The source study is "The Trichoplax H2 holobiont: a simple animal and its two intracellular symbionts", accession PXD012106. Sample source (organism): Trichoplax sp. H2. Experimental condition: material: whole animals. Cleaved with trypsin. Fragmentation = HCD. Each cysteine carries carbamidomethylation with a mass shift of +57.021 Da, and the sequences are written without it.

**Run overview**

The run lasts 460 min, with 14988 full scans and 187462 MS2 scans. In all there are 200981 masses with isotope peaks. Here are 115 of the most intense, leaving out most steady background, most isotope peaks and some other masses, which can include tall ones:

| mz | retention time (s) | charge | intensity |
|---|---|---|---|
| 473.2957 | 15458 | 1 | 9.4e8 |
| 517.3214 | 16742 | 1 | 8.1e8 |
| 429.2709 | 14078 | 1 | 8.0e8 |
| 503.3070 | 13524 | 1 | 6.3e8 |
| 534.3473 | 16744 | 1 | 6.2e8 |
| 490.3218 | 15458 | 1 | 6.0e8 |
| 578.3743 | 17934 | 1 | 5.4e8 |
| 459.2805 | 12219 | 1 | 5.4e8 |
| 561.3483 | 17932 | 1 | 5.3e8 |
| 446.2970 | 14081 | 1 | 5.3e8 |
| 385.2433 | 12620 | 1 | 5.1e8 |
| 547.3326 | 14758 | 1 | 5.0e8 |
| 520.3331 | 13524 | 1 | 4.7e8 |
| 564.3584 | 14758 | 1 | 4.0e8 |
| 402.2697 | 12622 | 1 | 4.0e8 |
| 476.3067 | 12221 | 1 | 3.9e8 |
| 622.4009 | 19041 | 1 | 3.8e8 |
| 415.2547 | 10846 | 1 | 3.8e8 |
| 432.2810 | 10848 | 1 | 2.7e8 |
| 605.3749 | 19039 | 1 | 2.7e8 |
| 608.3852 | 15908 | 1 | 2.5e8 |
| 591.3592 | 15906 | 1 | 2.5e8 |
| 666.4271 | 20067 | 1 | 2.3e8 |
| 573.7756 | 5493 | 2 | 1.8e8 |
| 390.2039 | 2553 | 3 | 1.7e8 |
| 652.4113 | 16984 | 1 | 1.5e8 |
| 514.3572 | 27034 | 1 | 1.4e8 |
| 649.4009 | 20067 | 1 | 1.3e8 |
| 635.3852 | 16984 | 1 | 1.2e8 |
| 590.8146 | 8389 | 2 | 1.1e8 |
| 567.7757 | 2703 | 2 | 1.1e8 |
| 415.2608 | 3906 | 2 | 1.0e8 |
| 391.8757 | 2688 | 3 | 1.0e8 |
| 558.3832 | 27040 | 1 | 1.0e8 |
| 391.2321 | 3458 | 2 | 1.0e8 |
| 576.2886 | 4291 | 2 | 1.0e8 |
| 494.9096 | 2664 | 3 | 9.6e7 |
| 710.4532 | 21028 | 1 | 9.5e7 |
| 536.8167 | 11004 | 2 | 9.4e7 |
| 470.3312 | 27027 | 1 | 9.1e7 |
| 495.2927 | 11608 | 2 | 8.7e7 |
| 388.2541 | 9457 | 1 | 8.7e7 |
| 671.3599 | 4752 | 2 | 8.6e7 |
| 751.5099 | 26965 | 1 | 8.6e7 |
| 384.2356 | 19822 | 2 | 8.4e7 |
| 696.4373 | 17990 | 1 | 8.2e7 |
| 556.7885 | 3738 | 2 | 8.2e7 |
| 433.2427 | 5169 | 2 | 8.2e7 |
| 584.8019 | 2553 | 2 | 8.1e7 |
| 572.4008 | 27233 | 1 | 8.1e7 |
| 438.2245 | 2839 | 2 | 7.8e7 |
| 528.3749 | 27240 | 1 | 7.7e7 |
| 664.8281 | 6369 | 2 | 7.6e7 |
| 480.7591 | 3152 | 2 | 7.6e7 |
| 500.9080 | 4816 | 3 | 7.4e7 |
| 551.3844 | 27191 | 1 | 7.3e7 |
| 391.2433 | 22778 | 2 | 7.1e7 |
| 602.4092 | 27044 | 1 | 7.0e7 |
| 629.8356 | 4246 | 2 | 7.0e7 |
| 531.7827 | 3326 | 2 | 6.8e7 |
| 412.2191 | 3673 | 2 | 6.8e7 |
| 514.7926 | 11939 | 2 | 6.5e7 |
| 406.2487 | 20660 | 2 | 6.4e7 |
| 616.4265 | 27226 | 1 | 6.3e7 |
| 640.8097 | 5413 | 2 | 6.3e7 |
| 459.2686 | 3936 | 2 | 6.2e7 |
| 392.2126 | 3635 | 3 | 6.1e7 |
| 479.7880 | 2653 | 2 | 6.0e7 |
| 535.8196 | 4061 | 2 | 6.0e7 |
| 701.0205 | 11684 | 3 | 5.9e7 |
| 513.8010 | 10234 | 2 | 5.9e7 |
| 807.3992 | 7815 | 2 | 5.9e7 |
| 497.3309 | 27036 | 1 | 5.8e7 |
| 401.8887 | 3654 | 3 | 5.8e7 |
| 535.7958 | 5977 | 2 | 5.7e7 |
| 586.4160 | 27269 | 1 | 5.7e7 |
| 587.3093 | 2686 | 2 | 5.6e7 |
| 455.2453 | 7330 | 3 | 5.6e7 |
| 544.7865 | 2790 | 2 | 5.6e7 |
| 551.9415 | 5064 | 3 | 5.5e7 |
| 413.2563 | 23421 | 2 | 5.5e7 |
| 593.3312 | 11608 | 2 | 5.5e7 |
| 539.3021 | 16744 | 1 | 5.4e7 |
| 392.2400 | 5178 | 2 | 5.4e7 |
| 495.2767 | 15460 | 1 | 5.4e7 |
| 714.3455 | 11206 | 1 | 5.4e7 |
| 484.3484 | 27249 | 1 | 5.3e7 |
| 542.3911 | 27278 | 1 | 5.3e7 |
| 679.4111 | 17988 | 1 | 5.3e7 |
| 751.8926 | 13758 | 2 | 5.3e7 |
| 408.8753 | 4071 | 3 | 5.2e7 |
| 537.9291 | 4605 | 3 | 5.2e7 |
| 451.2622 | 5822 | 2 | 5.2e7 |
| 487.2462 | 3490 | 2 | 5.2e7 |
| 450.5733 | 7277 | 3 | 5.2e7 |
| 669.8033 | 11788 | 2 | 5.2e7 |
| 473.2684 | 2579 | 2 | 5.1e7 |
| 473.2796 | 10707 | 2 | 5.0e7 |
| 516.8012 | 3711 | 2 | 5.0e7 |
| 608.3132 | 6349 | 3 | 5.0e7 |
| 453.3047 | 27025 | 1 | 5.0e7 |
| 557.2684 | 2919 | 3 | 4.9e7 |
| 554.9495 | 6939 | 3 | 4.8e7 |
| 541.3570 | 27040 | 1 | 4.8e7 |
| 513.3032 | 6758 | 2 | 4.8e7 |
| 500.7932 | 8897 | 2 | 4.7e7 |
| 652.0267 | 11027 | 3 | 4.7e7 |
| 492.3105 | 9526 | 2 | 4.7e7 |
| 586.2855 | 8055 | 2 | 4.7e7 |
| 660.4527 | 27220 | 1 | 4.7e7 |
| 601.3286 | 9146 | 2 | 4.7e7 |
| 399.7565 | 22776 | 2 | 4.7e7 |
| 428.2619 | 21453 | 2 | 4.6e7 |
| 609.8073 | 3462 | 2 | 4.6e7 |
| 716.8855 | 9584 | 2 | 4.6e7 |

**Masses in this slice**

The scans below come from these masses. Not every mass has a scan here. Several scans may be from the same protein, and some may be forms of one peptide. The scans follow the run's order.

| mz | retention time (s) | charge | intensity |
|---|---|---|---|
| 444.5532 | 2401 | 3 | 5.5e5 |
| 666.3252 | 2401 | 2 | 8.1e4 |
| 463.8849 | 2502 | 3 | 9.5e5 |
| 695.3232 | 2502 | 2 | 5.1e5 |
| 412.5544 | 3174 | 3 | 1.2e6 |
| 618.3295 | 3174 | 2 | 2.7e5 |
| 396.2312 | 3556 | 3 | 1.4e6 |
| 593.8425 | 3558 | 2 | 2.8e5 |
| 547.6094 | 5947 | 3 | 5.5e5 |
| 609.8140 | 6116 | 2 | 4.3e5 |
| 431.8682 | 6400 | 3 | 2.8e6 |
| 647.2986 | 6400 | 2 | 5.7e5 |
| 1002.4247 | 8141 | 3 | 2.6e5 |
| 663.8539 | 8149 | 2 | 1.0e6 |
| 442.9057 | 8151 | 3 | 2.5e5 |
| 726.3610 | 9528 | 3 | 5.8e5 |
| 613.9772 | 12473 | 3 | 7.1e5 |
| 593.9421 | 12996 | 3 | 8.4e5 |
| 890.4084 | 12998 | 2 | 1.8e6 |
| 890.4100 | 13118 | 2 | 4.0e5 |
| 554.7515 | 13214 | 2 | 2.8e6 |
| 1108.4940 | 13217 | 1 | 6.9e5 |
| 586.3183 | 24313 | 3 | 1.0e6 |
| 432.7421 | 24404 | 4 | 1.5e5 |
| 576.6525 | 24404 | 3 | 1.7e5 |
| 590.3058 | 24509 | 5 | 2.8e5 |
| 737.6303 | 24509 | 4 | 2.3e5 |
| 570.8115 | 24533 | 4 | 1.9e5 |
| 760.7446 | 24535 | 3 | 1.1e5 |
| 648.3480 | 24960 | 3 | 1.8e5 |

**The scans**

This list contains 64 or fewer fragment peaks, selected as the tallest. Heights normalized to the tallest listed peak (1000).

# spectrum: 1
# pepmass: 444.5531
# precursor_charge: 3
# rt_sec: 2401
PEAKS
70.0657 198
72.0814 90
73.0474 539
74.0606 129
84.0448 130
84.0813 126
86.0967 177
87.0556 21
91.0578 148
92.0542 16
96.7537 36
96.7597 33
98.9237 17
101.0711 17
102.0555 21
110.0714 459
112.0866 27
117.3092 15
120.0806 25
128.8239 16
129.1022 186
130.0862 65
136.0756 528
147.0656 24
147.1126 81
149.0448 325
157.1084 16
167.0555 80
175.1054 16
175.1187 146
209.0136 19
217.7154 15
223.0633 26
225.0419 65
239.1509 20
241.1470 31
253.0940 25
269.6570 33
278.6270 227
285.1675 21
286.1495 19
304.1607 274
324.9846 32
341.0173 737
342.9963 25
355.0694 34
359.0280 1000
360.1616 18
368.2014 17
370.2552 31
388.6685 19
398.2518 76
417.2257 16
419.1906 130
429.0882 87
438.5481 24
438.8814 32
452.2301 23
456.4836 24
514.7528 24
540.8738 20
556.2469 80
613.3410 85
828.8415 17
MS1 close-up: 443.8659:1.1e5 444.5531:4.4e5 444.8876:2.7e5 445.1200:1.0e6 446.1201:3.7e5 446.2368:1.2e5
Fragment annotation: 136.0756 = Y immonium; 110.0714 = H immonium; 304.1607 = y2; 278.6270 = y4²⁺; 86.0967 = L/I immonium; 175.1187 = y1; 84.0448 = E-H2O immonium; 419.1906 = y3; 74.0606 = T immonium; 613.3410 = b7; 556.2469 = y4; 398.2518 = b4; 269.6570 = b6-H2O²⁺; 438.8814 = prec-NH3³⁺; 241.1470 = b5-H2O²⁺; 370.2552 = a4; 112.0866 = R-NH3 immonium; 438.5481 = prec-H2O³⁺; 514.7528 = b10²⁺; 102.0555 = E immonium; 285.1675 = b3; 286.1495 = y2-H2O; 388.6685 = y6²⁺; 360.1616 = y5²⁺; 157.1084 = y1-H2O
Shortlist:
1. RGALTGGYHDER [99%]
From: Structural maintenance of chromosomes protein 3 (TRIADDRAFT_64300, B3S903, Trichoplax adhaerens)

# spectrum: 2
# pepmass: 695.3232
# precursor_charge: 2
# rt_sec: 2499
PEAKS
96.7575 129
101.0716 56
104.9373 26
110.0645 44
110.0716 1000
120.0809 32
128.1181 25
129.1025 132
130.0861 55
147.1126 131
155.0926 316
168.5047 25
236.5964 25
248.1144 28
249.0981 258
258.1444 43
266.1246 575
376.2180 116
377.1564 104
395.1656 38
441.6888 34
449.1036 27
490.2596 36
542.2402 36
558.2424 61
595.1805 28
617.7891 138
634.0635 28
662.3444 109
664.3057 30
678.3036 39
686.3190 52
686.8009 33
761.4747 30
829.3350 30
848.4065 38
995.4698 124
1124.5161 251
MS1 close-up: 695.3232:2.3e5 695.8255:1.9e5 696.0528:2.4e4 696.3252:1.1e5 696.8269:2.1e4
Fragment annotation: 110.0716 = H immonium; 266.1246 = b2; 249.0981 = b2-NH3; 1124.5161 = y10; 617.7891 = y11-H2O²⁺; 129.1025 = y1-H2O; 147.1126 = y1; 995.4698 = y9; 376.2180 = y3; 662.3444 = y6; 377.1564 = b3-H2O; 558.2424 = b10²⁺; 101.0716 = Q immonium; 130.0861 = y1-NH3; 686.3190 = prec-H2O²⁺; 258.1444 = y2-NH3; 395.1656 = b3; 848.4065 = y8; 490.2596 = y4; 542.2402 = b4; 441.6888 = b8-H2O²⁺; 686.8009 = prec-NH3²⁺; 120.0809 = F immonium; 829.3350 = b7; 248.1144 = b2-H2O
Shortlist:
1. HQEFADTANTQK [99%]
From: Structural maintenance of chromosomes protein 3 (TRIADDRAFT_64300, B3S903, Trichoplax adhaerens)

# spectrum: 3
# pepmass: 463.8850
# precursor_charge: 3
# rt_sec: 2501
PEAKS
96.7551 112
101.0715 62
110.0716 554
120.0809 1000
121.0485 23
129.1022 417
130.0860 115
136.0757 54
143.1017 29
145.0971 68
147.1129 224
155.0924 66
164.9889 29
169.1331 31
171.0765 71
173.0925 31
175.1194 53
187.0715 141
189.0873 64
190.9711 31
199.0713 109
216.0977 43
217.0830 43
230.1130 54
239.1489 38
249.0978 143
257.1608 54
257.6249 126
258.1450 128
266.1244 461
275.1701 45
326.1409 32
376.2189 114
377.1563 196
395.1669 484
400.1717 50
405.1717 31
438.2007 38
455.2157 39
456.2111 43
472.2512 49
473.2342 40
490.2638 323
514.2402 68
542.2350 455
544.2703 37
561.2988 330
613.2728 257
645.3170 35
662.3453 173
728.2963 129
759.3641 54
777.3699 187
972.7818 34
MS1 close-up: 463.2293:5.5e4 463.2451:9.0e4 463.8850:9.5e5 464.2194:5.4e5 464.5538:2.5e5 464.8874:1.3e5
Same neutral mass as scan 2, at another charge and at about the same time. The peaks in common include that scan's b2, b3, b4, y1, y3, y4 and y6.
Fragment annotation: 120.0809 = F immonium; 110.0716 = H immonium; 395.1669 = b3; 266.1244 = b2; 542.2350 = b4; 129.1022 = y1-H2O; 561.2988 = y5; 490.2638 = y4; 613.2728 = b5; 147.1129 = y1; 377.1563 = b3-H2O; 777.3699 = y7; 662.3453 = y6; 249.0978 = b2-NH3; 187.0715 = internal-AD; 728.2963 = b6; 258.1450 = y2-NH3; 130.0860 = y1-NH3; 376.2189 = y3; 199.0713 = internal-DT-H2O; 145.0971 = internal-TA-CO; 514.2402 = a4; 189.0873 = internal-DT-CO; 101.0715 = Q immonium; 759.3641 = y7-H2O; 230.1130 = internal-TQ; 257.1608 = y2-H2O; 472.2512 = y4-H2O; 275.1701 = y2; 216.0977 = internal-NT; 217.0830 = internal-DT; 473.2342 = y4-NH3; 544.2703 = y5-NH3; 645.3170 = y6-NH3; 173.0925 = internal-TA
Shortlist:
1. HQEFADTANTQK [99%]
From: Structural maintenance of chromosomes protein 3 (TRIADDRAFT_64300, B3S903, Trichoplax adhaerens)

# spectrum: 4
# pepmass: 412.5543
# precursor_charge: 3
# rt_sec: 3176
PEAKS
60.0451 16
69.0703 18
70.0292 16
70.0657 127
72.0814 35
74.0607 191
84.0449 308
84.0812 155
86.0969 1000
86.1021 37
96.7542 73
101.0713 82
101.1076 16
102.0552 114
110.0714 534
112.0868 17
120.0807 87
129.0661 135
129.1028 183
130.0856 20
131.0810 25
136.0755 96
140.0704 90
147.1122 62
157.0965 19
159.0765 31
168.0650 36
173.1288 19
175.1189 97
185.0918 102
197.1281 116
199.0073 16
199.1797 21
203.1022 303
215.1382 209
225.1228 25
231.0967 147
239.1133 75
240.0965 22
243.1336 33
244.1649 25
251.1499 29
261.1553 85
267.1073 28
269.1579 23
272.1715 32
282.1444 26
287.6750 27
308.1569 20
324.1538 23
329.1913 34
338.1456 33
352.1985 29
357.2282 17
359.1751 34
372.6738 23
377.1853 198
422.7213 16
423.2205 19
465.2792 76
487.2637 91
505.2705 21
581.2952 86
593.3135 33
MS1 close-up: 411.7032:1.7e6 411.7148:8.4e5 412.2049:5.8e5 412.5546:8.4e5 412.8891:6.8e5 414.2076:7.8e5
Fragment annotation: 86.0969 = L/I immonium; 110.0714 = H immonium; 84.0449 = E-H2O immonium; 377.1853 = y7²⁺; 74.0607 = T immonium; 70.0657 = P immonium; 102.0552 = E immonium; 175.1189 = y1; 487.2637 = y5; 101.0713 = a1; 465.2792 = b4-H2O; 239.1133 = b2-H2O; 329.1913 = y3; 272.1715 = y2; 159.0765 = internal-GT; 352.1985 = b3-H2O; 251.1499 = internal-LH; 267.1073 = internal-HE; 131.0810 = internal-GT-CO; 240.0965 = b2-NH3; 112.0868 = R-NH3 immonium
Shortlist:
1. QQLLHEGTGPR [95%]
From: Structural maintenance of chromosomes protein 3 (TRIADDRAFT_64300, B3S903, Trichoplax adhaerens)

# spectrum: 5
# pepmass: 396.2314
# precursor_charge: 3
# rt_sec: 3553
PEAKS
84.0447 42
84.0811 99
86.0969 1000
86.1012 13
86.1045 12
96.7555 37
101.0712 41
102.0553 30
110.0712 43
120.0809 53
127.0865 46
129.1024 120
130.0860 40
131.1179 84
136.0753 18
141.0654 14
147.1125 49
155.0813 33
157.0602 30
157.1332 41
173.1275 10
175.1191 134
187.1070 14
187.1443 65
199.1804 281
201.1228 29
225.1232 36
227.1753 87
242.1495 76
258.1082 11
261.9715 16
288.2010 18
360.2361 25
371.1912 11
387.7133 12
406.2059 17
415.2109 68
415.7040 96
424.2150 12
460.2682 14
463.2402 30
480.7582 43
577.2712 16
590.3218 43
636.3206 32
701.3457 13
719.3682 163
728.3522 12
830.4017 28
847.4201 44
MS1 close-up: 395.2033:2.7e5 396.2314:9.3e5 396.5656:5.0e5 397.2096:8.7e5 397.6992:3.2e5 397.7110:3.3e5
Fragment annotation: 86.0969 = L/I immonium; 199.1804 = a2; 719.3682 = y6; 175.1191 = y1; 84.0811 = K-NH3 immonium; 415.7040 = y7-NH3²⁺; 227.1753 = b2; 242.1495 = internal-LQ; 415.2109 = y7-H2O²⁺; 847.4201 = y7; 480.7582 = y8²⁺; 590.3218 = y5; 84.0447 = E-H2O immonium; 101.0712 = Q immonium; 102.0553 = E immonium; 830.4017 = y7-NH3; 360.2361 = y3; 701.3457 = y6-H2O; 424.2150 = y7²⁺; 258.1082 = internal-QE; 371.1912 = internal-LQE
Shortlist:
1. IILQETEGKR [99%]
From: Structural maintenance of chromosomes protein 3 (TRIADDRAFT_64300, B3S903, Trichoplax adhaerens)

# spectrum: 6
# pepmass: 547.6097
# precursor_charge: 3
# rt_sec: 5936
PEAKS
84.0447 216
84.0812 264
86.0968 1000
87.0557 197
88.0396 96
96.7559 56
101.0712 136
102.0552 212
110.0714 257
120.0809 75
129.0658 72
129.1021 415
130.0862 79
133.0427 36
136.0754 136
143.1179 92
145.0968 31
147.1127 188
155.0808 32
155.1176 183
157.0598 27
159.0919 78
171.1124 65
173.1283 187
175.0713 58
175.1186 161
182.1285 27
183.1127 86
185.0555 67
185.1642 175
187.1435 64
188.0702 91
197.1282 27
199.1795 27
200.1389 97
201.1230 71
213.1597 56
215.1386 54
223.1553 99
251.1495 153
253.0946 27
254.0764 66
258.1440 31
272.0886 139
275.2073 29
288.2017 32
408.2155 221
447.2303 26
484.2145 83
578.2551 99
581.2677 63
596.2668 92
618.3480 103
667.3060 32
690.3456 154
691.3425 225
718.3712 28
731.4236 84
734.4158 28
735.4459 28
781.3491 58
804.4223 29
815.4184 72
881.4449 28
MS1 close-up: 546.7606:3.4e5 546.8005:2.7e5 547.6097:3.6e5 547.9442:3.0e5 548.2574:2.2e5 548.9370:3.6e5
Fragment annotation: 86.0968 = L/I immonium; 129.1021 = y1-H2O; 84.0812 = K-NH3 immonium; 110.0714 = H immonium; 84.0447 = E-H2O immonium; 102.0552 = E immonium; 87.0557 = N immonium; 147.1127 = y1; 251.1495 = b2; 618.3480 = y5; 578.2551 = b5-H2O; 223.1553 = a2; 88.0396 = D immonium; 596.2668 = b5; 731.4236 = y6; 130.0862 = y1-NH3; 781.3491 = b7; 667.3060 = b6; 275.2073 = y2
Shortlist:
1. HLEDTANELDDLKK [99%]
From: Structural maintenance of chromosomes protein 3 (TRIADDRAFT_64300, B3S903, Trichoplax adhaerens)

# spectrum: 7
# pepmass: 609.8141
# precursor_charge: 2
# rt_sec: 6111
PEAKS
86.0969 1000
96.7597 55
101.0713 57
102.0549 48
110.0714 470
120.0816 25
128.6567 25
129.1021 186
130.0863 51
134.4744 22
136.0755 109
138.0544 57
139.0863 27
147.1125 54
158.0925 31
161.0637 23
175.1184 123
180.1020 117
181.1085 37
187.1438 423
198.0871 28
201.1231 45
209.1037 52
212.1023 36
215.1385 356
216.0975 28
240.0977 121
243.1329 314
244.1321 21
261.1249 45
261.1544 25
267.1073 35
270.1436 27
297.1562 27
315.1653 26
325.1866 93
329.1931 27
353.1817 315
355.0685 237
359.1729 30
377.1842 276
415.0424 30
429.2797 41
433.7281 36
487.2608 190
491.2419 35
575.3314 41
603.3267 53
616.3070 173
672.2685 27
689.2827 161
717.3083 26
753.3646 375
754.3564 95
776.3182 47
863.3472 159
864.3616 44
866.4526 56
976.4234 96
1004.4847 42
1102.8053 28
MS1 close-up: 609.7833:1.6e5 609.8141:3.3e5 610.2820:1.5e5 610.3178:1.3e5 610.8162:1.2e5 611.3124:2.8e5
Relative to scan 4, this peptide measures about 17.03 Da lighter. Shared peaks include that scan's y1, y3, y5 and y7²⁺.
Fragment annotation: 86.0969 = L/I immonium; 110.0714 = H immonium; 753.3646 = y7; 353.1817 = b3; 377.1842 = y7²⁺; 487.2608 = y5; 616.3070 = y6; 175.1184 = y1; 240.0977 = b2; 325.1866 = a3; 101.0713 = Q immonium; 866.4526 = y8; 603.3267 = b5; 102.0549 = E immonium; 575.3314 = a5; 212.1023 = a2; 433.7281 = y8²⁺; 267.1073 = internal-HE; 158.0925 = y1-NH3; 216.0975 = internal-GTG; 198.0871 = internal-GTG-H2O; 329.1931 = y3; 244.1321 = y5²⁺
Shortlist:
1. [Gln->pyro-Glu]-QQLLHEGTGPR [99%]
From: Structural maintenance of chromosomes protein 3 (TRIADDRAFT_64300, B3S903, Trichoplax adhaerens)

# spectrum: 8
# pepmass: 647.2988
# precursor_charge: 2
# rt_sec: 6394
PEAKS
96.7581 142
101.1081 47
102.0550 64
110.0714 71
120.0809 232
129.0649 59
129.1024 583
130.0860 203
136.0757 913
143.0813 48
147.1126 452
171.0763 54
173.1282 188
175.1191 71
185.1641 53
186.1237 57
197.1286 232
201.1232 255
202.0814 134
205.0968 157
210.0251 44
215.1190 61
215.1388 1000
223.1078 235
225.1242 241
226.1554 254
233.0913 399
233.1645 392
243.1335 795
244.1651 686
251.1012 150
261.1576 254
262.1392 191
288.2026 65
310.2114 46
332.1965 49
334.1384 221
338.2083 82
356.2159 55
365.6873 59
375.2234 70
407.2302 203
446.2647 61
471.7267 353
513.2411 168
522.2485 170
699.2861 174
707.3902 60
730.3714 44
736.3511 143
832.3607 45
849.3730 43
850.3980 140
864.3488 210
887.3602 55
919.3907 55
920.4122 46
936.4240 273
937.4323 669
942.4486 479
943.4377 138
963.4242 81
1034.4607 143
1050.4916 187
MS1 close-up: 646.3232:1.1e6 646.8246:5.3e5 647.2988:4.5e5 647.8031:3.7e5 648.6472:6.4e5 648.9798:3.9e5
Fragment annotation: 136.0757 = Y immonium; 244.1651 = y2; 129.1024 = y1-H2O; 942.4486 = y7; 147.1126 = y1; 233.0913 = b2-H2O; 471.7267 = y7²⁺; 226.1554 = y2-H2O; 223.1078 = a2; 334.1384 = b3-H2O; 130.0860 = y1-NH3; 407.2302 = y3; 699.2861 = internal-PDHWY; 522.2485 = y8²⁺; 513.2411 = y8-H2O²⁺; 251.1012 = b2; 110.0714 = H immonium; 365.6873 = y5²⁺; 887.3602 = b7; 101.1081 = K immonium; 730.3714 = y5
Shortlist:
1. YSTPDHWYPK [99%]
From: glutathione transferase (TRIADDRAFT_63117, B3S2J1, Trichoplax adhaerens)

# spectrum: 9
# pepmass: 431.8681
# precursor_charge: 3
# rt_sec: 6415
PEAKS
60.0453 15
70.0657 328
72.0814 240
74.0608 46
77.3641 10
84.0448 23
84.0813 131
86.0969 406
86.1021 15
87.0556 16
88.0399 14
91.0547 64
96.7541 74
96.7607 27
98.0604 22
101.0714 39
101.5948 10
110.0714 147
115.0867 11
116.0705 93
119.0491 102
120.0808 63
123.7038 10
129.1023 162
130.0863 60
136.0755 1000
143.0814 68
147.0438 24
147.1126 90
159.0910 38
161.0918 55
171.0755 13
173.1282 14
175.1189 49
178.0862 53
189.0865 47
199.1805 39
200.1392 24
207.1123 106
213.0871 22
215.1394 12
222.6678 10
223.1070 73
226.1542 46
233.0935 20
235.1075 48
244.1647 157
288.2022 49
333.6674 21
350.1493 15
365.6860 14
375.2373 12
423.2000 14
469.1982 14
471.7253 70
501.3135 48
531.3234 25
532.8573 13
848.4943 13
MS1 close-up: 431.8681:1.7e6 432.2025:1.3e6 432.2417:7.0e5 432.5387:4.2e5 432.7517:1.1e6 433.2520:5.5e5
Same neutral mass as scan 8, in a different charge state and at about the same time. The peaks in common include that scan's y1, y2, y5²⁺ and y7²⁺.
Fragment annotation: 136.0755 = Y immonium; 70.0657 = P immonium; 129.1023 = y1-H2O; 244.1647 = y2; 110.0714 = H immonium; 84.0813 = K-NH3 immonium; 147.1126 = y1; 223.1070 = a2; 471.7253 = y7²⁺; 130.0863 = y1-NH3; 161.0918 = internal-ST-CO; 189.0865 = internal-ST; 226.1542 = y2-H2O; 74.0608 = y1²⁺; 159.0910 = W immonium; 213.0871 = internal-PD; 233.0935 = b2-H2O; 60.0453 = S immonium; 350.1493 = internal-WY; 365.6860 = y5²⁺; 88.0399 = D immonium; 423.2000 = y6²⁺; 171.0755 = internal-ST-H2O
Shortlist:
1. YSTPDHWYPK [99%]
From: glutathione transferase (TRIADDRAFT_63117, B3S2J1, Trichoplax adhaerens)

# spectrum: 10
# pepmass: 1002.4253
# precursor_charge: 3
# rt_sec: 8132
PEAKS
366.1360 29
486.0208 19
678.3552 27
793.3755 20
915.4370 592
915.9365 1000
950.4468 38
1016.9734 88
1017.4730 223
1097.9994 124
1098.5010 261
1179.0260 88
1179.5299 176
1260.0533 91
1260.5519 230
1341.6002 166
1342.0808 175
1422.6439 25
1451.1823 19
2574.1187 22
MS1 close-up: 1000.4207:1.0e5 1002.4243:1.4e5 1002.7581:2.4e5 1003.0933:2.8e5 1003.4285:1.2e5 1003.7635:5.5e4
Fragment annotation: nothing assigned
Shortlist: unidentified

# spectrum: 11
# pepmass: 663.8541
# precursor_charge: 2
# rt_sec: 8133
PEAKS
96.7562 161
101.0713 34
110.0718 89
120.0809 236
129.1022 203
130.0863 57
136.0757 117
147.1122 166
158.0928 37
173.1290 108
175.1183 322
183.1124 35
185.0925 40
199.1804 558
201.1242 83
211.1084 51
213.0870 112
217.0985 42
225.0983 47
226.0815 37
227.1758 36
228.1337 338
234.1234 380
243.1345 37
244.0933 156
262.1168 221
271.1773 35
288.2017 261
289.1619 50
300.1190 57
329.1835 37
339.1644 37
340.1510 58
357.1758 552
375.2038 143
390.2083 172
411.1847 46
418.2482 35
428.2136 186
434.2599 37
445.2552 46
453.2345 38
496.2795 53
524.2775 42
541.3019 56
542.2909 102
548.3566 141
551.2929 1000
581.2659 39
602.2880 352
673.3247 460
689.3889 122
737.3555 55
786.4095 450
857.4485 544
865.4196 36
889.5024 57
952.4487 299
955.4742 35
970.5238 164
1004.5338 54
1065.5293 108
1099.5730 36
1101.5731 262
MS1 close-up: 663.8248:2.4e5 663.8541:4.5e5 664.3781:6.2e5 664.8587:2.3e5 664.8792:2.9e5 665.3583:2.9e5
Fragment annotation: 357.1758 = b3; 857.4485 = y8; 673.3247 = y6; 786.4095 = y7; 602.2880 = y5; 228.1337 = b2; 175.1183 = y1; 428.2136 = internal-NELA; 390.2083 = y3; 970.5238 = y9; 340.1510 = b3-NH3; 300.1190 = internal-PDS; 541.3019 = b5; 211.1084 = b2-NH3; 453.2345 = b4-NH3; 329.1835 = a3; 339.1644 = b3-H2O; 158.0928 = y1-NH3; 1099.5730 = y10; 101.0713 = Q immonium
Shortlist:
1. INELAIAPDSQR [99%]
From: Structural maintenance of chromosomes protein 3 (TRIADDRAFT_64300, B3S903, Trichoplax adhaerens)

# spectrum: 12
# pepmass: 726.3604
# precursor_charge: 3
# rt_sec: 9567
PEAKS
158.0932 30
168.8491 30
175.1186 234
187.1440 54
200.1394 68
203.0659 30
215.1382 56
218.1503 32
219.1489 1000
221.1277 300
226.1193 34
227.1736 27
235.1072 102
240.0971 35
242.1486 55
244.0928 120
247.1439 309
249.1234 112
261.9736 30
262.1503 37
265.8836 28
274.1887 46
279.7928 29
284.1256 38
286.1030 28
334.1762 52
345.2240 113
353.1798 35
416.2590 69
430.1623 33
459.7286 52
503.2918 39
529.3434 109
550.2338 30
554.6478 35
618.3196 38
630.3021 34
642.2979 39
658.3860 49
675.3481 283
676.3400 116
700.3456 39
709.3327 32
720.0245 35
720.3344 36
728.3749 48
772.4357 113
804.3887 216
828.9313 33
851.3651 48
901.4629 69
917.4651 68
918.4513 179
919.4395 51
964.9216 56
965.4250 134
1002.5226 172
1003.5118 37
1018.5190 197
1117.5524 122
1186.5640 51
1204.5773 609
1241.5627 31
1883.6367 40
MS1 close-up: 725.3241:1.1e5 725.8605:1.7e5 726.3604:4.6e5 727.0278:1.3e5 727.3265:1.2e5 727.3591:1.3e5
Fragment annotation: 675.3481 = y6; 175.1186 = y1; 804.3887 = y7; 1018.5190 = y9; 917.4651 = y8; 503.2918 = y4; 618.3196 = y5; 262.1503 = y2; 720.0245 = prec-H2O³⁺; 630.3021 = b11²⁺; 1241.5627 = b11-H2O; 158.0932 = y1-NH3
Shortlist:
1. IAKENDLDCVTLEGDQISR selected as M+1 [90%]
From: Structural maintenance of chromosomes protein 3 (TRIADDRAFT_64300, B3S903, Trichoplax adhaerens)

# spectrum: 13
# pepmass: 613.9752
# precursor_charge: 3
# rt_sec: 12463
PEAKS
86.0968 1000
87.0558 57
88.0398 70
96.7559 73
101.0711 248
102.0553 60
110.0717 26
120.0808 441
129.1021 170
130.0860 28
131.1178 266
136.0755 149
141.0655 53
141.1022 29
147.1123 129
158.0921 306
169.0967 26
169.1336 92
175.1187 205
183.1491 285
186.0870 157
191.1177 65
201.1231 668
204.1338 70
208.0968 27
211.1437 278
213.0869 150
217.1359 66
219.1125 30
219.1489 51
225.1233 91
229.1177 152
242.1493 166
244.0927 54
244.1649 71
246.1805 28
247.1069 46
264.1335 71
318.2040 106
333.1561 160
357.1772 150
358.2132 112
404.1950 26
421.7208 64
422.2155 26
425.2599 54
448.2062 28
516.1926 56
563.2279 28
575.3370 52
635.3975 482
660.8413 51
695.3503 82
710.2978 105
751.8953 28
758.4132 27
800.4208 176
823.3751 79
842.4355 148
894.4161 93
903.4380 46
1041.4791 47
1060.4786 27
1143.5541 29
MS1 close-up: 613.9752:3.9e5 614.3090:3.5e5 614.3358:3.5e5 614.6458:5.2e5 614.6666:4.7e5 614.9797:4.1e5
Fragment annotation: 86.0968 = L/I immonium; 201.1231 = a2; 635.3975 = y5; 158.0921 = y1-NH3; 183.1491 = internal-PI-CO; 211.1437 = internal-PI; 101.0711 = Q immonium; 175.1187 = y1; 242.1493 = internal-IQ; 229.1177 = b2; 357.1772 = b3; 213.0869 = internal-PD; 136.0755 = Y immonium; 318.2040 = y5²⁺; 88.0398 = a1; 516.1926 = internal-PDSTD; 425.2599 = y3; 660.8413 = y12²⁺; 110.0717 = H immonium
Shortlist:
1. DIQYPDSTDAVPIIHR [90%]
From: Structural maintenance of chromosomes protein 3 (TRIADDRAFT_64300, B3S903, Trichoplax adhaerens)

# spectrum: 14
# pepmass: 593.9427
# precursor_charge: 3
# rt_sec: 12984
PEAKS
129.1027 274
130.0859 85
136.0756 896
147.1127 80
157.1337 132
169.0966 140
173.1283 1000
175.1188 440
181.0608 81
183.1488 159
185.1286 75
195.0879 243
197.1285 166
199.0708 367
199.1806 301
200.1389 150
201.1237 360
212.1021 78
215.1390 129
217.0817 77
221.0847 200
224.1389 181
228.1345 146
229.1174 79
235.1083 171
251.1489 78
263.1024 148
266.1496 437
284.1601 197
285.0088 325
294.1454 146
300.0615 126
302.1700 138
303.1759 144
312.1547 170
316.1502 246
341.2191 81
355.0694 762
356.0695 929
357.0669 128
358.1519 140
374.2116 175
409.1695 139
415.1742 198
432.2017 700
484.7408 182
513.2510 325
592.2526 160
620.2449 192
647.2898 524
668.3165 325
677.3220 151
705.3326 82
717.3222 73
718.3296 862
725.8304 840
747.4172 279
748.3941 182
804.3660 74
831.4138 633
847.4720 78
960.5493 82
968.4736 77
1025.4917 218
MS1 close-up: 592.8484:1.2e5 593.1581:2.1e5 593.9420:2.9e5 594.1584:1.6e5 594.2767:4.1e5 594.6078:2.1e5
Fragment annotation: 173.1283 = internal-SI-CO; 136.0756 = Y immonium; 718.3296 = y6; 725.8304 = y12²⁺; 432.2017 = y3; 831.4138 = y7; 647.2898 = y5; 175.1188 = y1; 199.0708 = b2-H2O; 201.1237 = internal-SI; 513.2510 = y9²⁺; 668.3165 = y11²⁺; 316.1502 = internal-SID; 195.0879 = internal-GH; 1025.4917 = y9; 415.1742 = y3-NH3; 484.7408 = y8²⁺; 235.1083 = internal-DF-CO; 312.1547 = b3-H2O; 263.1024 = internal-DF; 358.1519 = internal-YGH; 302.1700 = a3; 157.1337 = internal-LA-CO; 229.1174 = internal-ID; 251.1489 = internal-HL; 217.0817 = b2; 968.4736 = y8; 185.1286 = internal-LA; 717.3222 = y12-NH3²⁺
Shortlist:
1. [Acetyl]-SSIDFYGHLASQPCR [99%]
From: glutathione transferase (TRIADDRAFT_63117, B3S2J1, Trichoplax adhaerens)

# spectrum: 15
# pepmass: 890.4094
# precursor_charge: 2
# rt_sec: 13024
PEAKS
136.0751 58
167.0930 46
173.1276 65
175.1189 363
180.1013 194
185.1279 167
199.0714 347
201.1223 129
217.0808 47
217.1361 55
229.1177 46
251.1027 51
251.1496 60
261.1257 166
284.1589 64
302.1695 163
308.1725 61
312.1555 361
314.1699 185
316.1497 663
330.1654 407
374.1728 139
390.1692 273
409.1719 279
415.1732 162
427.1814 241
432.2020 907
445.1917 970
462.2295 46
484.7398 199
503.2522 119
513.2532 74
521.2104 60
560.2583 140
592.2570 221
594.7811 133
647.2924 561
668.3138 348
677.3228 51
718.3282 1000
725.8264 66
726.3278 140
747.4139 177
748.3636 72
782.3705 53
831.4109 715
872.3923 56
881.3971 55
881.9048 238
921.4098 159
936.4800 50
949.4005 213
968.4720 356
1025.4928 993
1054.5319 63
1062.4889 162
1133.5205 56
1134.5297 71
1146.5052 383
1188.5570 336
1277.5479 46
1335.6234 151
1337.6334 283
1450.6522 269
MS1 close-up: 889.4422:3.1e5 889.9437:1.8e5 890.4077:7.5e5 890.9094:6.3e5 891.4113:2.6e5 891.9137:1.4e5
Same neutral mass as scan 14, in a different charge state. Recurring here: that scan's y6, y7, y8, y8²⁺, y9, y9²⁺, y11²⁺ and y12²⁺.
Fragment annotation: 718.3282 = y6; 1025.4928 = y9; 445.1917 = b4; 432.2020 = y3; 831.4109 = y7; 316.1497 = internal-SID; 647.2924 = y5; 330.1654 = b3; 175.1189 = y1; 312.1555 = b3-H2O; 968.4720 = y8; 668.3138 = y11²⁺; 199.0714 = b2-H2O; 1188.5570 = y10; 1450.6522 = y12; 427.1814 = b4-H2O; 592.2570 = b5; 949.4005 = b8; 484.7398 = y8²⁺; 185.1279 = internal-LA; 302.1695 = a3; 415.1732 = y3-NH3; 1062.4889 = b9; 921.4098 = a8; 1335.6234 = y11; 560.2583 = y4; 594.7811 = y10²⁺; 201.1223 = internal-SI; 513.2532 = y9²⁺; 1134.5297 = b10 isotope; 725.8264 = y12²⁺; 173.1276 = internal-SI-CO; 308.1725 = internal-GHL; 251.1496 = internal-HL; 136.0751 = Y immonium; 1133.5205 = b10; 881.3971 = prec-H2O²⁺; 782.3705 = y13²⁺; 217.0808 = b2; 229.1177 = internal-ID
Shortlist:
1. [Acetyl]-SSIDFYGHLASQPCR [99%]
From: glutathione transferase (TRIADDRAFT_63117, B3S2J1, Trichoplax adhaerens)

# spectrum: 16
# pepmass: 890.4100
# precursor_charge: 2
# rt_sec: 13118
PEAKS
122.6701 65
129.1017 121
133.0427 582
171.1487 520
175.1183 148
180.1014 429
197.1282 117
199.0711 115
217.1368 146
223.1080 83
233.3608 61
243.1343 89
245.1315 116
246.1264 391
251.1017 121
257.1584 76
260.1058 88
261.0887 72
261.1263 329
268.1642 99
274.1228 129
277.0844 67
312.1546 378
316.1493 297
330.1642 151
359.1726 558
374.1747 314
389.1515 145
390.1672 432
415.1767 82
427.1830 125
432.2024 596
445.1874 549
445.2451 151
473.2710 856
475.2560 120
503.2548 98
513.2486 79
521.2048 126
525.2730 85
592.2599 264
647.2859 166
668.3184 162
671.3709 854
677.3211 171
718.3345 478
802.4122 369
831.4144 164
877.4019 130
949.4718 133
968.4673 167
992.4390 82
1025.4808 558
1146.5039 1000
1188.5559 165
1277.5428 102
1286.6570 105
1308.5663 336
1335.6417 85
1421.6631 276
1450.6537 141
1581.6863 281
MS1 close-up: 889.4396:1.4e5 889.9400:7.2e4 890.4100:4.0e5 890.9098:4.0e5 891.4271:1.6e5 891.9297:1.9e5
Same neutral mass as scan 14, at another charge, but 2 min later. Shared peaks include scan 14's y3, y5, y6, y7, y8, y9, y9²⁺ and y11²⁺.
Fragment annotation: 432.2024 = y3; 133.0427 = C(cam) immonium; 1025.4808 = y9; 445.1874 = b4; 718.3345 = y6; 312.1546 = b3-H2O; 316.1493 = internal-SID; 592.2599 = b5; 968.4673 = y8; 647.2859 = y5; 1188.5559 = y10; 831.4144 = y7; 668.3184 = y11²⁺; 330.1642 = b3; 175.1183 = y1; 1450.6537 = y12; 427.1830 = b4-H2O; 199.0711 = b2-H2O; 1335.6417 = y11; 415.1767 = y3-NH3; 513.2486 = y9²⁺
Shortlist:
1. [Acetyl]-SSIDFYGHLASQPCR [99%]
From: glutathione transferase (TRIADDRAFT_63117, B3S2J1, Trichoplax adhaerens)

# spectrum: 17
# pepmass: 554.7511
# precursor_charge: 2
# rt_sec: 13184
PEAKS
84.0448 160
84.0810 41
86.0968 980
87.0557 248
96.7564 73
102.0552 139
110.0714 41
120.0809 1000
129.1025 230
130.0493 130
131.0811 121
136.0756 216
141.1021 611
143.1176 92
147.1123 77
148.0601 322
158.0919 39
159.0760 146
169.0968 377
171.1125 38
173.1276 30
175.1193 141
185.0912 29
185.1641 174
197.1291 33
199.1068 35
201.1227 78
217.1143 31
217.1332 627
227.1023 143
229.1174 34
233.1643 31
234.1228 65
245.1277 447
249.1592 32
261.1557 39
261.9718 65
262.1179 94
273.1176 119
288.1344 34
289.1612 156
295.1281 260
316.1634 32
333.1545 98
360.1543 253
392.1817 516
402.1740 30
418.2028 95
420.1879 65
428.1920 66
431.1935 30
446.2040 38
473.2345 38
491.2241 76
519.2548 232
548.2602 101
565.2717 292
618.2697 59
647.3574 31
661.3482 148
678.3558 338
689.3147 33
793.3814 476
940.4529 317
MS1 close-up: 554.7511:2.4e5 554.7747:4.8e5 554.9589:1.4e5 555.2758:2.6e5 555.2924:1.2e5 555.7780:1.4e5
Fragment annotation: 120.0809 = F immonium; 392.1817 = y3; 245.1277 = a3; 148.0601 = y1; 295.1281 = y2; 87.0557 = N immonium; 84.0448 = E-H2O immonium; 159.0760 = b2; 102.0552 = E immonium; 130.0493 = y1-H2O; 131.0811 = a2; 273.1176 = b3; 333.1545 = internal-ANF; 491.2241 = b5; 420.1879 = b4; 618.2697 = y5; 689.3147 = y6; 402.1740 = b4-H2O
Shortlist:
1. SANFAPEPFE [99%]
From: glutathione transferase (TRIADDRAFT_63117, B3S2J1, Trichoplax adhaerens)
Likely co-fragmented peptide: APFDLFENR, charge 2, m/z 554.77; its peaks: 169.0968 = b2; 175.1193 = y1; 289.1612 = y2; 316.1634 = b3; 418.2028 = y3; 431.1935 = b4; 565.2717 = y4; 678.3558 = y5; 793.3814 = y6; 940.4529 = y7

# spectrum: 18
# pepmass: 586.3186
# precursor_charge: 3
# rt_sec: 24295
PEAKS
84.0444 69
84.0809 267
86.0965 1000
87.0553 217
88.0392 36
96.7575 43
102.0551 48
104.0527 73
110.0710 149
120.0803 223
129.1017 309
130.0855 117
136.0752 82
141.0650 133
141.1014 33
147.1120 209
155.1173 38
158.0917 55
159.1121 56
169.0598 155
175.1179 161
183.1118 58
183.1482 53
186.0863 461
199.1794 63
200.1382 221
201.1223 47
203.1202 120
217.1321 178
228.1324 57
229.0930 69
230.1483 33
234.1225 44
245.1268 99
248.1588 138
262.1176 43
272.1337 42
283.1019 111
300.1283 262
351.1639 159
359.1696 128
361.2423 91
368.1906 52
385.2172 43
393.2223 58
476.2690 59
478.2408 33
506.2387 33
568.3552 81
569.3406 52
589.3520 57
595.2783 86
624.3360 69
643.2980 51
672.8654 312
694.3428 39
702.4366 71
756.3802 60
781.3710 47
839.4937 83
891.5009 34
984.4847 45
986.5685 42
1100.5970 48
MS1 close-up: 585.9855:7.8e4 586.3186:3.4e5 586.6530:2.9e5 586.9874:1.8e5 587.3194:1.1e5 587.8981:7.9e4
Fragment annotation: 86.0965 = L/I immonium; 186.0863 = b2; 672.8654 = y11²⁺; 129.1017 = y1-H2O; 84.0809 = K-NH3 immonium; 300.1283 = b3; 120.0803 = F immonium; 200.1382 = internal-NI-CO; 87.0553 = N immonium; 147.1120 = y1; 217.1321 = internal-PF-CO; 169.0598 = b2-NH3; 110.0710 = H immonium; 248.1588 = y2; 359.1696 = internal-PFN; 130.0855 = y1-NH3; 283.1019 = b3-NH3; 245.1268 = internal-PF; 361.2423 = y3; 839.4937 = y7; 702.4366 = y6; 624.3360 = y10²⁺; 229.0930 = internal-NN; 756.3802 = internal-PFNFHL; 476.2690 = y4; 228.1324 = internal-NI; 589.3520 = y5; 158.0917 = a2; 643.2980 = internal-PFNFH; 1100.5970 = y9; 234.1225 = internal-FN-CO; 262.1176 = internal-FN; 986.5685 = y8; 272.1337 = a3; 88.0392 = D immonium; 230.1483 = y2-H2O; 506.2387 = internal-PFNF
Shortlist:
1. ANNIPFNFHLIDLTK [99%]
From: glutathione transferase (TRIADDRAFT_63117, B3S2J1, Trichoplax adhaerens)

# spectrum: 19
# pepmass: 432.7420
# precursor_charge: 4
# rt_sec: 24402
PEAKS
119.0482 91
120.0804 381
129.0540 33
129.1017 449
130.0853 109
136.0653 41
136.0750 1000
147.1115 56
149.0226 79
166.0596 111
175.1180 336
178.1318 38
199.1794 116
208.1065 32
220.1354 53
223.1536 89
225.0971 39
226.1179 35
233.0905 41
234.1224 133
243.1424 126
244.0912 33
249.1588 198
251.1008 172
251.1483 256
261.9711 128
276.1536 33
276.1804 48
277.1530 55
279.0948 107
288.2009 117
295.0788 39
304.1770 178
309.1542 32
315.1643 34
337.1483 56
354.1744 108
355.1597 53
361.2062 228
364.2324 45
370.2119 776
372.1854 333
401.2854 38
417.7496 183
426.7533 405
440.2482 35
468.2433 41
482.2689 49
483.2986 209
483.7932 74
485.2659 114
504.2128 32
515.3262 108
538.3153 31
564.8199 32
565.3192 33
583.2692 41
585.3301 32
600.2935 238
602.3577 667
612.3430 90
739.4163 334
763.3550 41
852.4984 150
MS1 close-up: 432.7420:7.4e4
Fragment annotation: 136.0750 = Y immonium; 370.2119 = y6²⁺; 602.3577 = y5; 426.7533 = y7²⁺; 175.1180 = y1; 739.4163 = y6; 372.1854 = b3; 251.1483 = internal-LH; 600.2935 = b5; 361.2062 = y6-H2O²⁺; 483.2986 = y8²⁺; 249.1588 = internal-YL-CO; 417.7496 = y7-H2O²⁺; 251.1008 = internal-DY-CO; 852.4984 = y7; 243.1424 = b2; 288.2009 = y2; 485.2659 = b4; 515.3262 = y4; 354.1744 = b3-H2O; 279.0948 = internal-DY; 223.1536 = internal-LH-CO; 277.1530 = internal-YL; 355.1597 = b3-NH3; 364.2324 = internal-LLH; 763.3550 = b6; 583.2692 = b5-NH3; 468.2433 = b4-NH3; 225.0971 = internal-HS; 401.2854 = y3; 226.1179 = b2-NH3; 315.1643 = internal-SNL; 244.0912 = internal-NE; 565.3192 = y9²⁺ isotope; 564.8199 = y9²⁺; 585.3301 = y5-NH3
Shortlist:
1. KNELDYLLHSNLIR [99%]
From: Structural maintenance of chromosomes protein 3 (TRIADDRAFT_64300, B3S903, Trichoplax adhaerens)

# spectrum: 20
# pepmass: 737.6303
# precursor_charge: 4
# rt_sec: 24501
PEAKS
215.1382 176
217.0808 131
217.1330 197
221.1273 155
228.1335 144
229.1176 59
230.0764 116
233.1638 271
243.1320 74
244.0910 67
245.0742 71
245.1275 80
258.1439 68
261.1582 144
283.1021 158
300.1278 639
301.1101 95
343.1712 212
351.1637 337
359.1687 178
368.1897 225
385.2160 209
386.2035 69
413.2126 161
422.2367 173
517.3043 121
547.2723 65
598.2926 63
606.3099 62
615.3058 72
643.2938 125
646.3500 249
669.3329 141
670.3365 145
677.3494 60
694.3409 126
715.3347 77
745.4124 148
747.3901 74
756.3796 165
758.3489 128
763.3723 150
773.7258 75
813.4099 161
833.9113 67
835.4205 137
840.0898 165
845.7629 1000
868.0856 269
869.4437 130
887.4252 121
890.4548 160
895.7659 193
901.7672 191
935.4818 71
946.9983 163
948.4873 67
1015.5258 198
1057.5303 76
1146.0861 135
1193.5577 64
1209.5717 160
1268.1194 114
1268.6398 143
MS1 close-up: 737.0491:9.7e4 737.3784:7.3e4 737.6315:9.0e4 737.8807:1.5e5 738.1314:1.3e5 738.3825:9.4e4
Fragment annotation: 845.7629 = y21³⁺; 300.1278 = b3; 385.2160 = a4; 1015.5258 = y17²⁺; 359.1687 = internal-PFN; 422.2367 = y3; 756.3796 = internal-PFNFHL; 946.9983 = y16²⁺; 813.4099 = y20³⁺; 413.2126 = b4; 1209.5717 = y10; 890.4548 = y15²⁺; 283.1021 = b3-NH3; 669.3329 = y11²⁺; 1146.0861 = y19²⁺; 643.2938 = internal-PFNFH; 258.1439 = y2-NH3; 833.9113 = y14²⁺; 677.3494 = y17³⁺
Shortlist:
1. ANNIPFNFHLIDLTKGEQTKEDFQK [90%]
From: glutathione transferase (TRIADDRAFT_63117, B3S2J1, Trichoplax adhaerens)

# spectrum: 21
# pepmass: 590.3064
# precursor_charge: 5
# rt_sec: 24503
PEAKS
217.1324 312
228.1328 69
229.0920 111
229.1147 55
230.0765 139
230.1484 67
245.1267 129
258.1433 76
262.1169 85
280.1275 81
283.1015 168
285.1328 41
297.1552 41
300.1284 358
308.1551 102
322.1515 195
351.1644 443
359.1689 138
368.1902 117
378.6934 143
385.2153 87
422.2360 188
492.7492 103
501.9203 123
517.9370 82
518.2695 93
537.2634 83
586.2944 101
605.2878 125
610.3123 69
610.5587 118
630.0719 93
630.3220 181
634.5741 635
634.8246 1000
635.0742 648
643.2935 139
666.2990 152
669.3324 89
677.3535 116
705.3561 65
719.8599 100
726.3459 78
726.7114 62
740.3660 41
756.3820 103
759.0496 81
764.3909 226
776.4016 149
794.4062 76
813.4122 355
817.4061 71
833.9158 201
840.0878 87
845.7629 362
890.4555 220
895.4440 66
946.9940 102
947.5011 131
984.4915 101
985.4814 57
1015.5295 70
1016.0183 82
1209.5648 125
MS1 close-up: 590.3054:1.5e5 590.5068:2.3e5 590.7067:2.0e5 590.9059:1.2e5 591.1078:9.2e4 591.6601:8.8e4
The same neutral mass as scan 20, at another charge and at about the same time. Shared peaks include that scan's y11²⁺, y14²⁺, y15²⁺, y16²⁺, y17²⁺, y17³⁺, y20³⁺ and y21³⁺.
Fragment annotation: 845.7629 = y21³⁺; 300.1284 = b3; 813.4122 = y20³⁺; 764.3909 = y19³⁺; 890.4555 = y15²⁺; 833.9158 = y14²⁺; 422.2360 = y3; 283.1015 = b3-NH3; 666.2990 = y5; 776.4016 = y13²⁺; 643.2935 = internal-PFNFH; 359.1689 = internal-PFN; 947.5011 = y16²⁺ isotope; 605.2878 = y10²⁺; 1209.5648 = y10; 677.3535 = y17³⁺; 756.3820 = internal-PFNFHL; 946.9940 = y16²⁺; 719.8599 = y12²⁺; 518.2695 = y13³⁺ isotope; 669.3324 = y11²⁺; 537.2634 = y4; 517.9370 = y13³⁺; 794.4062 = y6; 258.1433 = y2-NH3; 1015.5295 = y17²⁺; 895.4440 = y7
Shortlist:
1. ANNIPFNFHLIDLTKGEQTKEDFQK [99%]
From: glutathione transferase (TRIADDRAFT_63117, B3S2J1, Trichoplax adhaerens)

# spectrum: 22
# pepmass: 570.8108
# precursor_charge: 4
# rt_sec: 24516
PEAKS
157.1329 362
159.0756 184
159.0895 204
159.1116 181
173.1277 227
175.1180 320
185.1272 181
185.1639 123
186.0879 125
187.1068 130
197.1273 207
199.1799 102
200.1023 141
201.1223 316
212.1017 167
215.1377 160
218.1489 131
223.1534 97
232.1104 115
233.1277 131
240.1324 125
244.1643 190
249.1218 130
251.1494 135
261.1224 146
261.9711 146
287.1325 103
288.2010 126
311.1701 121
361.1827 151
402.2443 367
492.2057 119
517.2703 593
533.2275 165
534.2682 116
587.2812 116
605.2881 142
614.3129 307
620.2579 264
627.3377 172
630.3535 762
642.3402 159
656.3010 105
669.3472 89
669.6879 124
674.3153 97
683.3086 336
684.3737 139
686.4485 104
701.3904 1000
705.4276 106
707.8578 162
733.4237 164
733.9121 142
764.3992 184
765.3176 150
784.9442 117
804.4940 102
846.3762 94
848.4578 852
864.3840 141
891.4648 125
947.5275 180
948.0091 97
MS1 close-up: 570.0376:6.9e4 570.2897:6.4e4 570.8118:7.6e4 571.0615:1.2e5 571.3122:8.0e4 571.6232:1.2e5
Fragment annotation: 201.1223 = y2-NH3; 764.3992 = b8; 159.1116 = a2; 627.3377 = b7; 218.1489 = y2; 187.1068 = b2; 240.1324 = y4²⁺; 891.4648 = y16²⁺; 705.4276 = y6; 804.4940 = y7; 948.0091 = y17²⁺
Shortlist:
1. VSAQLGAHFVEAHEVIINFAK [90%]
From: glutathione transferase (TRIADDRAFT_63117, B3S2J1, Trichoplax adhaerens)

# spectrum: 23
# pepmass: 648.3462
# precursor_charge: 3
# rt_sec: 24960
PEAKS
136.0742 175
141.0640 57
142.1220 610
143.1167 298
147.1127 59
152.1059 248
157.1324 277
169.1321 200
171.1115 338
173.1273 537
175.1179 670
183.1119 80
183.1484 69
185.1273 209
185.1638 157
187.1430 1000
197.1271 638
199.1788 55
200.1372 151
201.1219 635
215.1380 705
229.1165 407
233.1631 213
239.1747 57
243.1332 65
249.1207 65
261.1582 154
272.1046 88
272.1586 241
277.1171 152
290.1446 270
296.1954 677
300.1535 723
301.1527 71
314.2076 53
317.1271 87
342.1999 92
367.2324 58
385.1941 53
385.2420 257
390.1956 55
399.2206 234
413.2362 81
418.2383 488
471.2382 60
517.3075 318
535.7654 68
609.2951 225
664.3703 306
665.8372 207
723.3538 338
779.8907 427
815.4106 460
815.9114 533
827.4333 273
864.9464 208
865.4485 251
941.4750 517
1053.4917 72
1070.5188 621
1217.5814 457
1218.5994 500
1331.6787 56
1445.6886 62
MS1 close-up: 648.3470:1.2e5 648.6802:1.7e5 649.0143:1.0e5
Fragment annotation: 187.1430 = a2; 300.1535 = internal-ALD; 215.1380 = b2; 296.1954 = b3-H2O; 175.1179 = y1; 197.1271 = b2-H2O; 201.1219 = internal-TV; 1070.5188 = y8; 173.1273 = internal-TV-CO; 815.9114 = y13²⁺ isotope; 941.4750 = y7; 418.2383 = y3; 815.4106 = y13²⁺; 1217.5814 = y9; 779.8907 = y12²⁺; 229.1165 = internal-LD; 171.1115 = internal-VA; 723.3538 = y11²⁺; 517.3075 = y4; 664.3703 = y5; 143.1167 = internal-VA-CO; 157.1324 = internal-AL-CO; 827.4333 = y6; 290.1446 = y2; 385.2420 = b4; 865.4485 = y14²⁺ isotope; 272.1586 = internal-TVA; 399.2206 = internal-VALD; 609.2951 = y9²⁺; 233.1631 = internal-LF-CO; 185.1273 = internal-AL; 864.9464 = y14²⁺; 665.8372 = y10²⁺; 136.0742 = Y immonium; 261.1582 = internal-LF; 277.1171 = internal-FE; 342.1999 = internal-LDL; 413.2362 = internal-ALDL; 183.1119 = internal-TV-H2O; 1053.4917 = y8-NH3; 535.7654 = y8²⁺; 249.1207 = internal-FE-CO; 1445.6886 = y11; 471.2382 = y7²⁺; 367.2324 = b4-H2O; 314.2076 = b3
Shortlist:
1. LTVALDLFENYFVKDR [99%]
From: glutathione transferase (TRIADDRAFT_63117, B3S2J1, Trichoplax adhaerens)

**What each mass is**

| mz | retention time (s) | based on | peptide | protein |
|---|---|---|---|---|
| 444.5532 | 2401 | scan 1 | RGALTGGYHDER | Structural maintenance of chromosomes protein 3 (B3S903) |
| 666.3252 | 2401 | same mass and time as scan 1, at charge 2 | RGALTGGYHDER | Structural maintenance of chromosomes protein 3 (B3S903) |
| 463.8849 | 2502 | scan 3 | HQEFADTANTQK | Structural maintenance of chromosomes protein 3 (B3S903) |
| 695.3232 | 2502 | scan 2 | HQEFADTANTQK | Structural maintenance of chromosomes protein 3 (B3S903) |
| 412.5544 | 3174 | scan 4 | QQLLHEGTGPR | Structural maintenance of chromosomes protein 3 (B3S903) |
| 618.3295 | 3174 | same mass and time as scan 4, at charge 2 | QQLLHEGTGPR | Structural maintenance of chromosomes protein 3 (B3S903) |
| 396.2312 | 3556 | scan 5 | IILQETEGKR | Structural maintenance of chromosomes protein 3 (B3S903) |
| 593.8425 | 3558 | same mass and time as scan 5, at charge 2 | IILQETEGKR | Structural maintenance of chromosomes protein 3 (B3S903) |
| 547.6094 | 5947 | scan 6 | HLEDTANELDDLKK | Structural maintenance of chromosomes protein 3 (B3S903) |
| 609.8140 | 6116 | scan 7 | [Gln->pyro-Glu]-QQLLHEGTGPR | Structural maintenance of chromosomes protein 3 (B3S903) |
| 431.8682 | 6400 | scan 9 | YSTPDHWYPK | glutathione transferase (B3S2J1) |
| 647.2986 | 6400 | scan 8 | YSTPDHWYPK | glutathione transferase (B3S2J1) |
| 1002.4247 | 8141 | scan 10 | unlabelled | - |
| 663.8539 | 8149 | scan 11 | INELAIAPDSQR | Structural maintenance of chromosomes protein 3 (B3S903) |
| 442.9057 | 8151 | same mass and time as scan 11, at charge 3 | INELAIAPDSQR | Structural maintenance of chromosomes protein 3 (B3S903) |
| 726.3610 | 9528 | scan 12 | IAKENDLDCVTLEGDQISR selected as M+1 | Structural maintenance of chromosomes protein 3 (B3S903) |
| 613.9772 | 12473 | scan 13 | DIQYPDSTDAVPIIHR | Structural maintenance of chromosomes protein 3 (B3S903) |
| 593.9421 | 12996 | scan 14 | [Acetyl]-SSIDFYGHLASQPCR | glutathione transferase (B3S2J1) |
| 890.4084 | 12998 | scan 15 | [Acetyl]-SSIDFYGHLASQPCR | glutathione transferase (B3S2J1) |
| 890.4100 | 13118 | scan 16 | [Acetyl]-SSIDFYGHLASQPCR | glutathione transferase (B3S2J1) |
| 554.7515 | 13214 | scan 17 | SANFAPEPFE | glutathione transferase (B3S2J1) |
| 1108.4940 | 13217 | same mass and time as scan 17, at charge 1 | SANFAPEPFE | glutathione transferase (B3S2J1) |
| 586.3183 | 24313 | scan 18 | ANNIPFNFHLIDLTK | glutathione transferase (B3S2J1) |
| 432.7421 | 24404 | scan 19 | KNELDYLLHSNLIR | Structural maintenance of chromosomes protein 3 (B3S903) |
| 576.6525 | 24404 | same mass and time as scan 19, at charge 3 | KNELDYLLHSNLIR | Structural maintenance of chromosomes protein 3 (B3S903) |
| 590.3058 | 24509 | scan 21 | ANNIPFNFHLIDLTKGEQTKEDFQK | glutathione transferase (B3S2J1) |
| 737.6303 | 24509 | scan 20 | ANNIPFNFHLIDLTKGEQTKEDFQK | glutathione transferase (B3S2J1) |
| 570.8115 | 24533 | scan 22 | VSAQLGAHFVEAHEVIINFAK | glutathione transferase (B3S2J1) |
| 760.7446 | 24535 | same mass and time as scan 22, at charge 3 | VSAQLGAHFVEAHEVIINFAK | glutathione transferase (B3S2J1) |
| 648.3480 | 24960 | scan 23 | LTVALDLFENYFVKDR | glutathione transferase (B3S2J1) |

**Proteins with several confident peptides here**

- Scans 1, 2, 3, 4, 5, 6, 7, 11, 12, 13 and 19: 9 peptides of Structural maintenance of chromosomes protein 3 (TRIADDRAFT_64300, B3S903, Trichoplax adhaerens). These scans cover residues 49-59, 131-142, 164-173, 233-244, 468-483, 513-543, 658-671 and 726-739 of its 1038 residues.
- Scans 8, 9, 14, 15, 16, 17, 18, 20, 21, 22 and 23: 7 peptides of glutathione transferase (TRIADDRAFT_63117, B3S2J1, Trichoplax adhaerens). These scans cover residues 2-16, 24-48, 79-88, 141-156 and 199-229 of its 229 residues.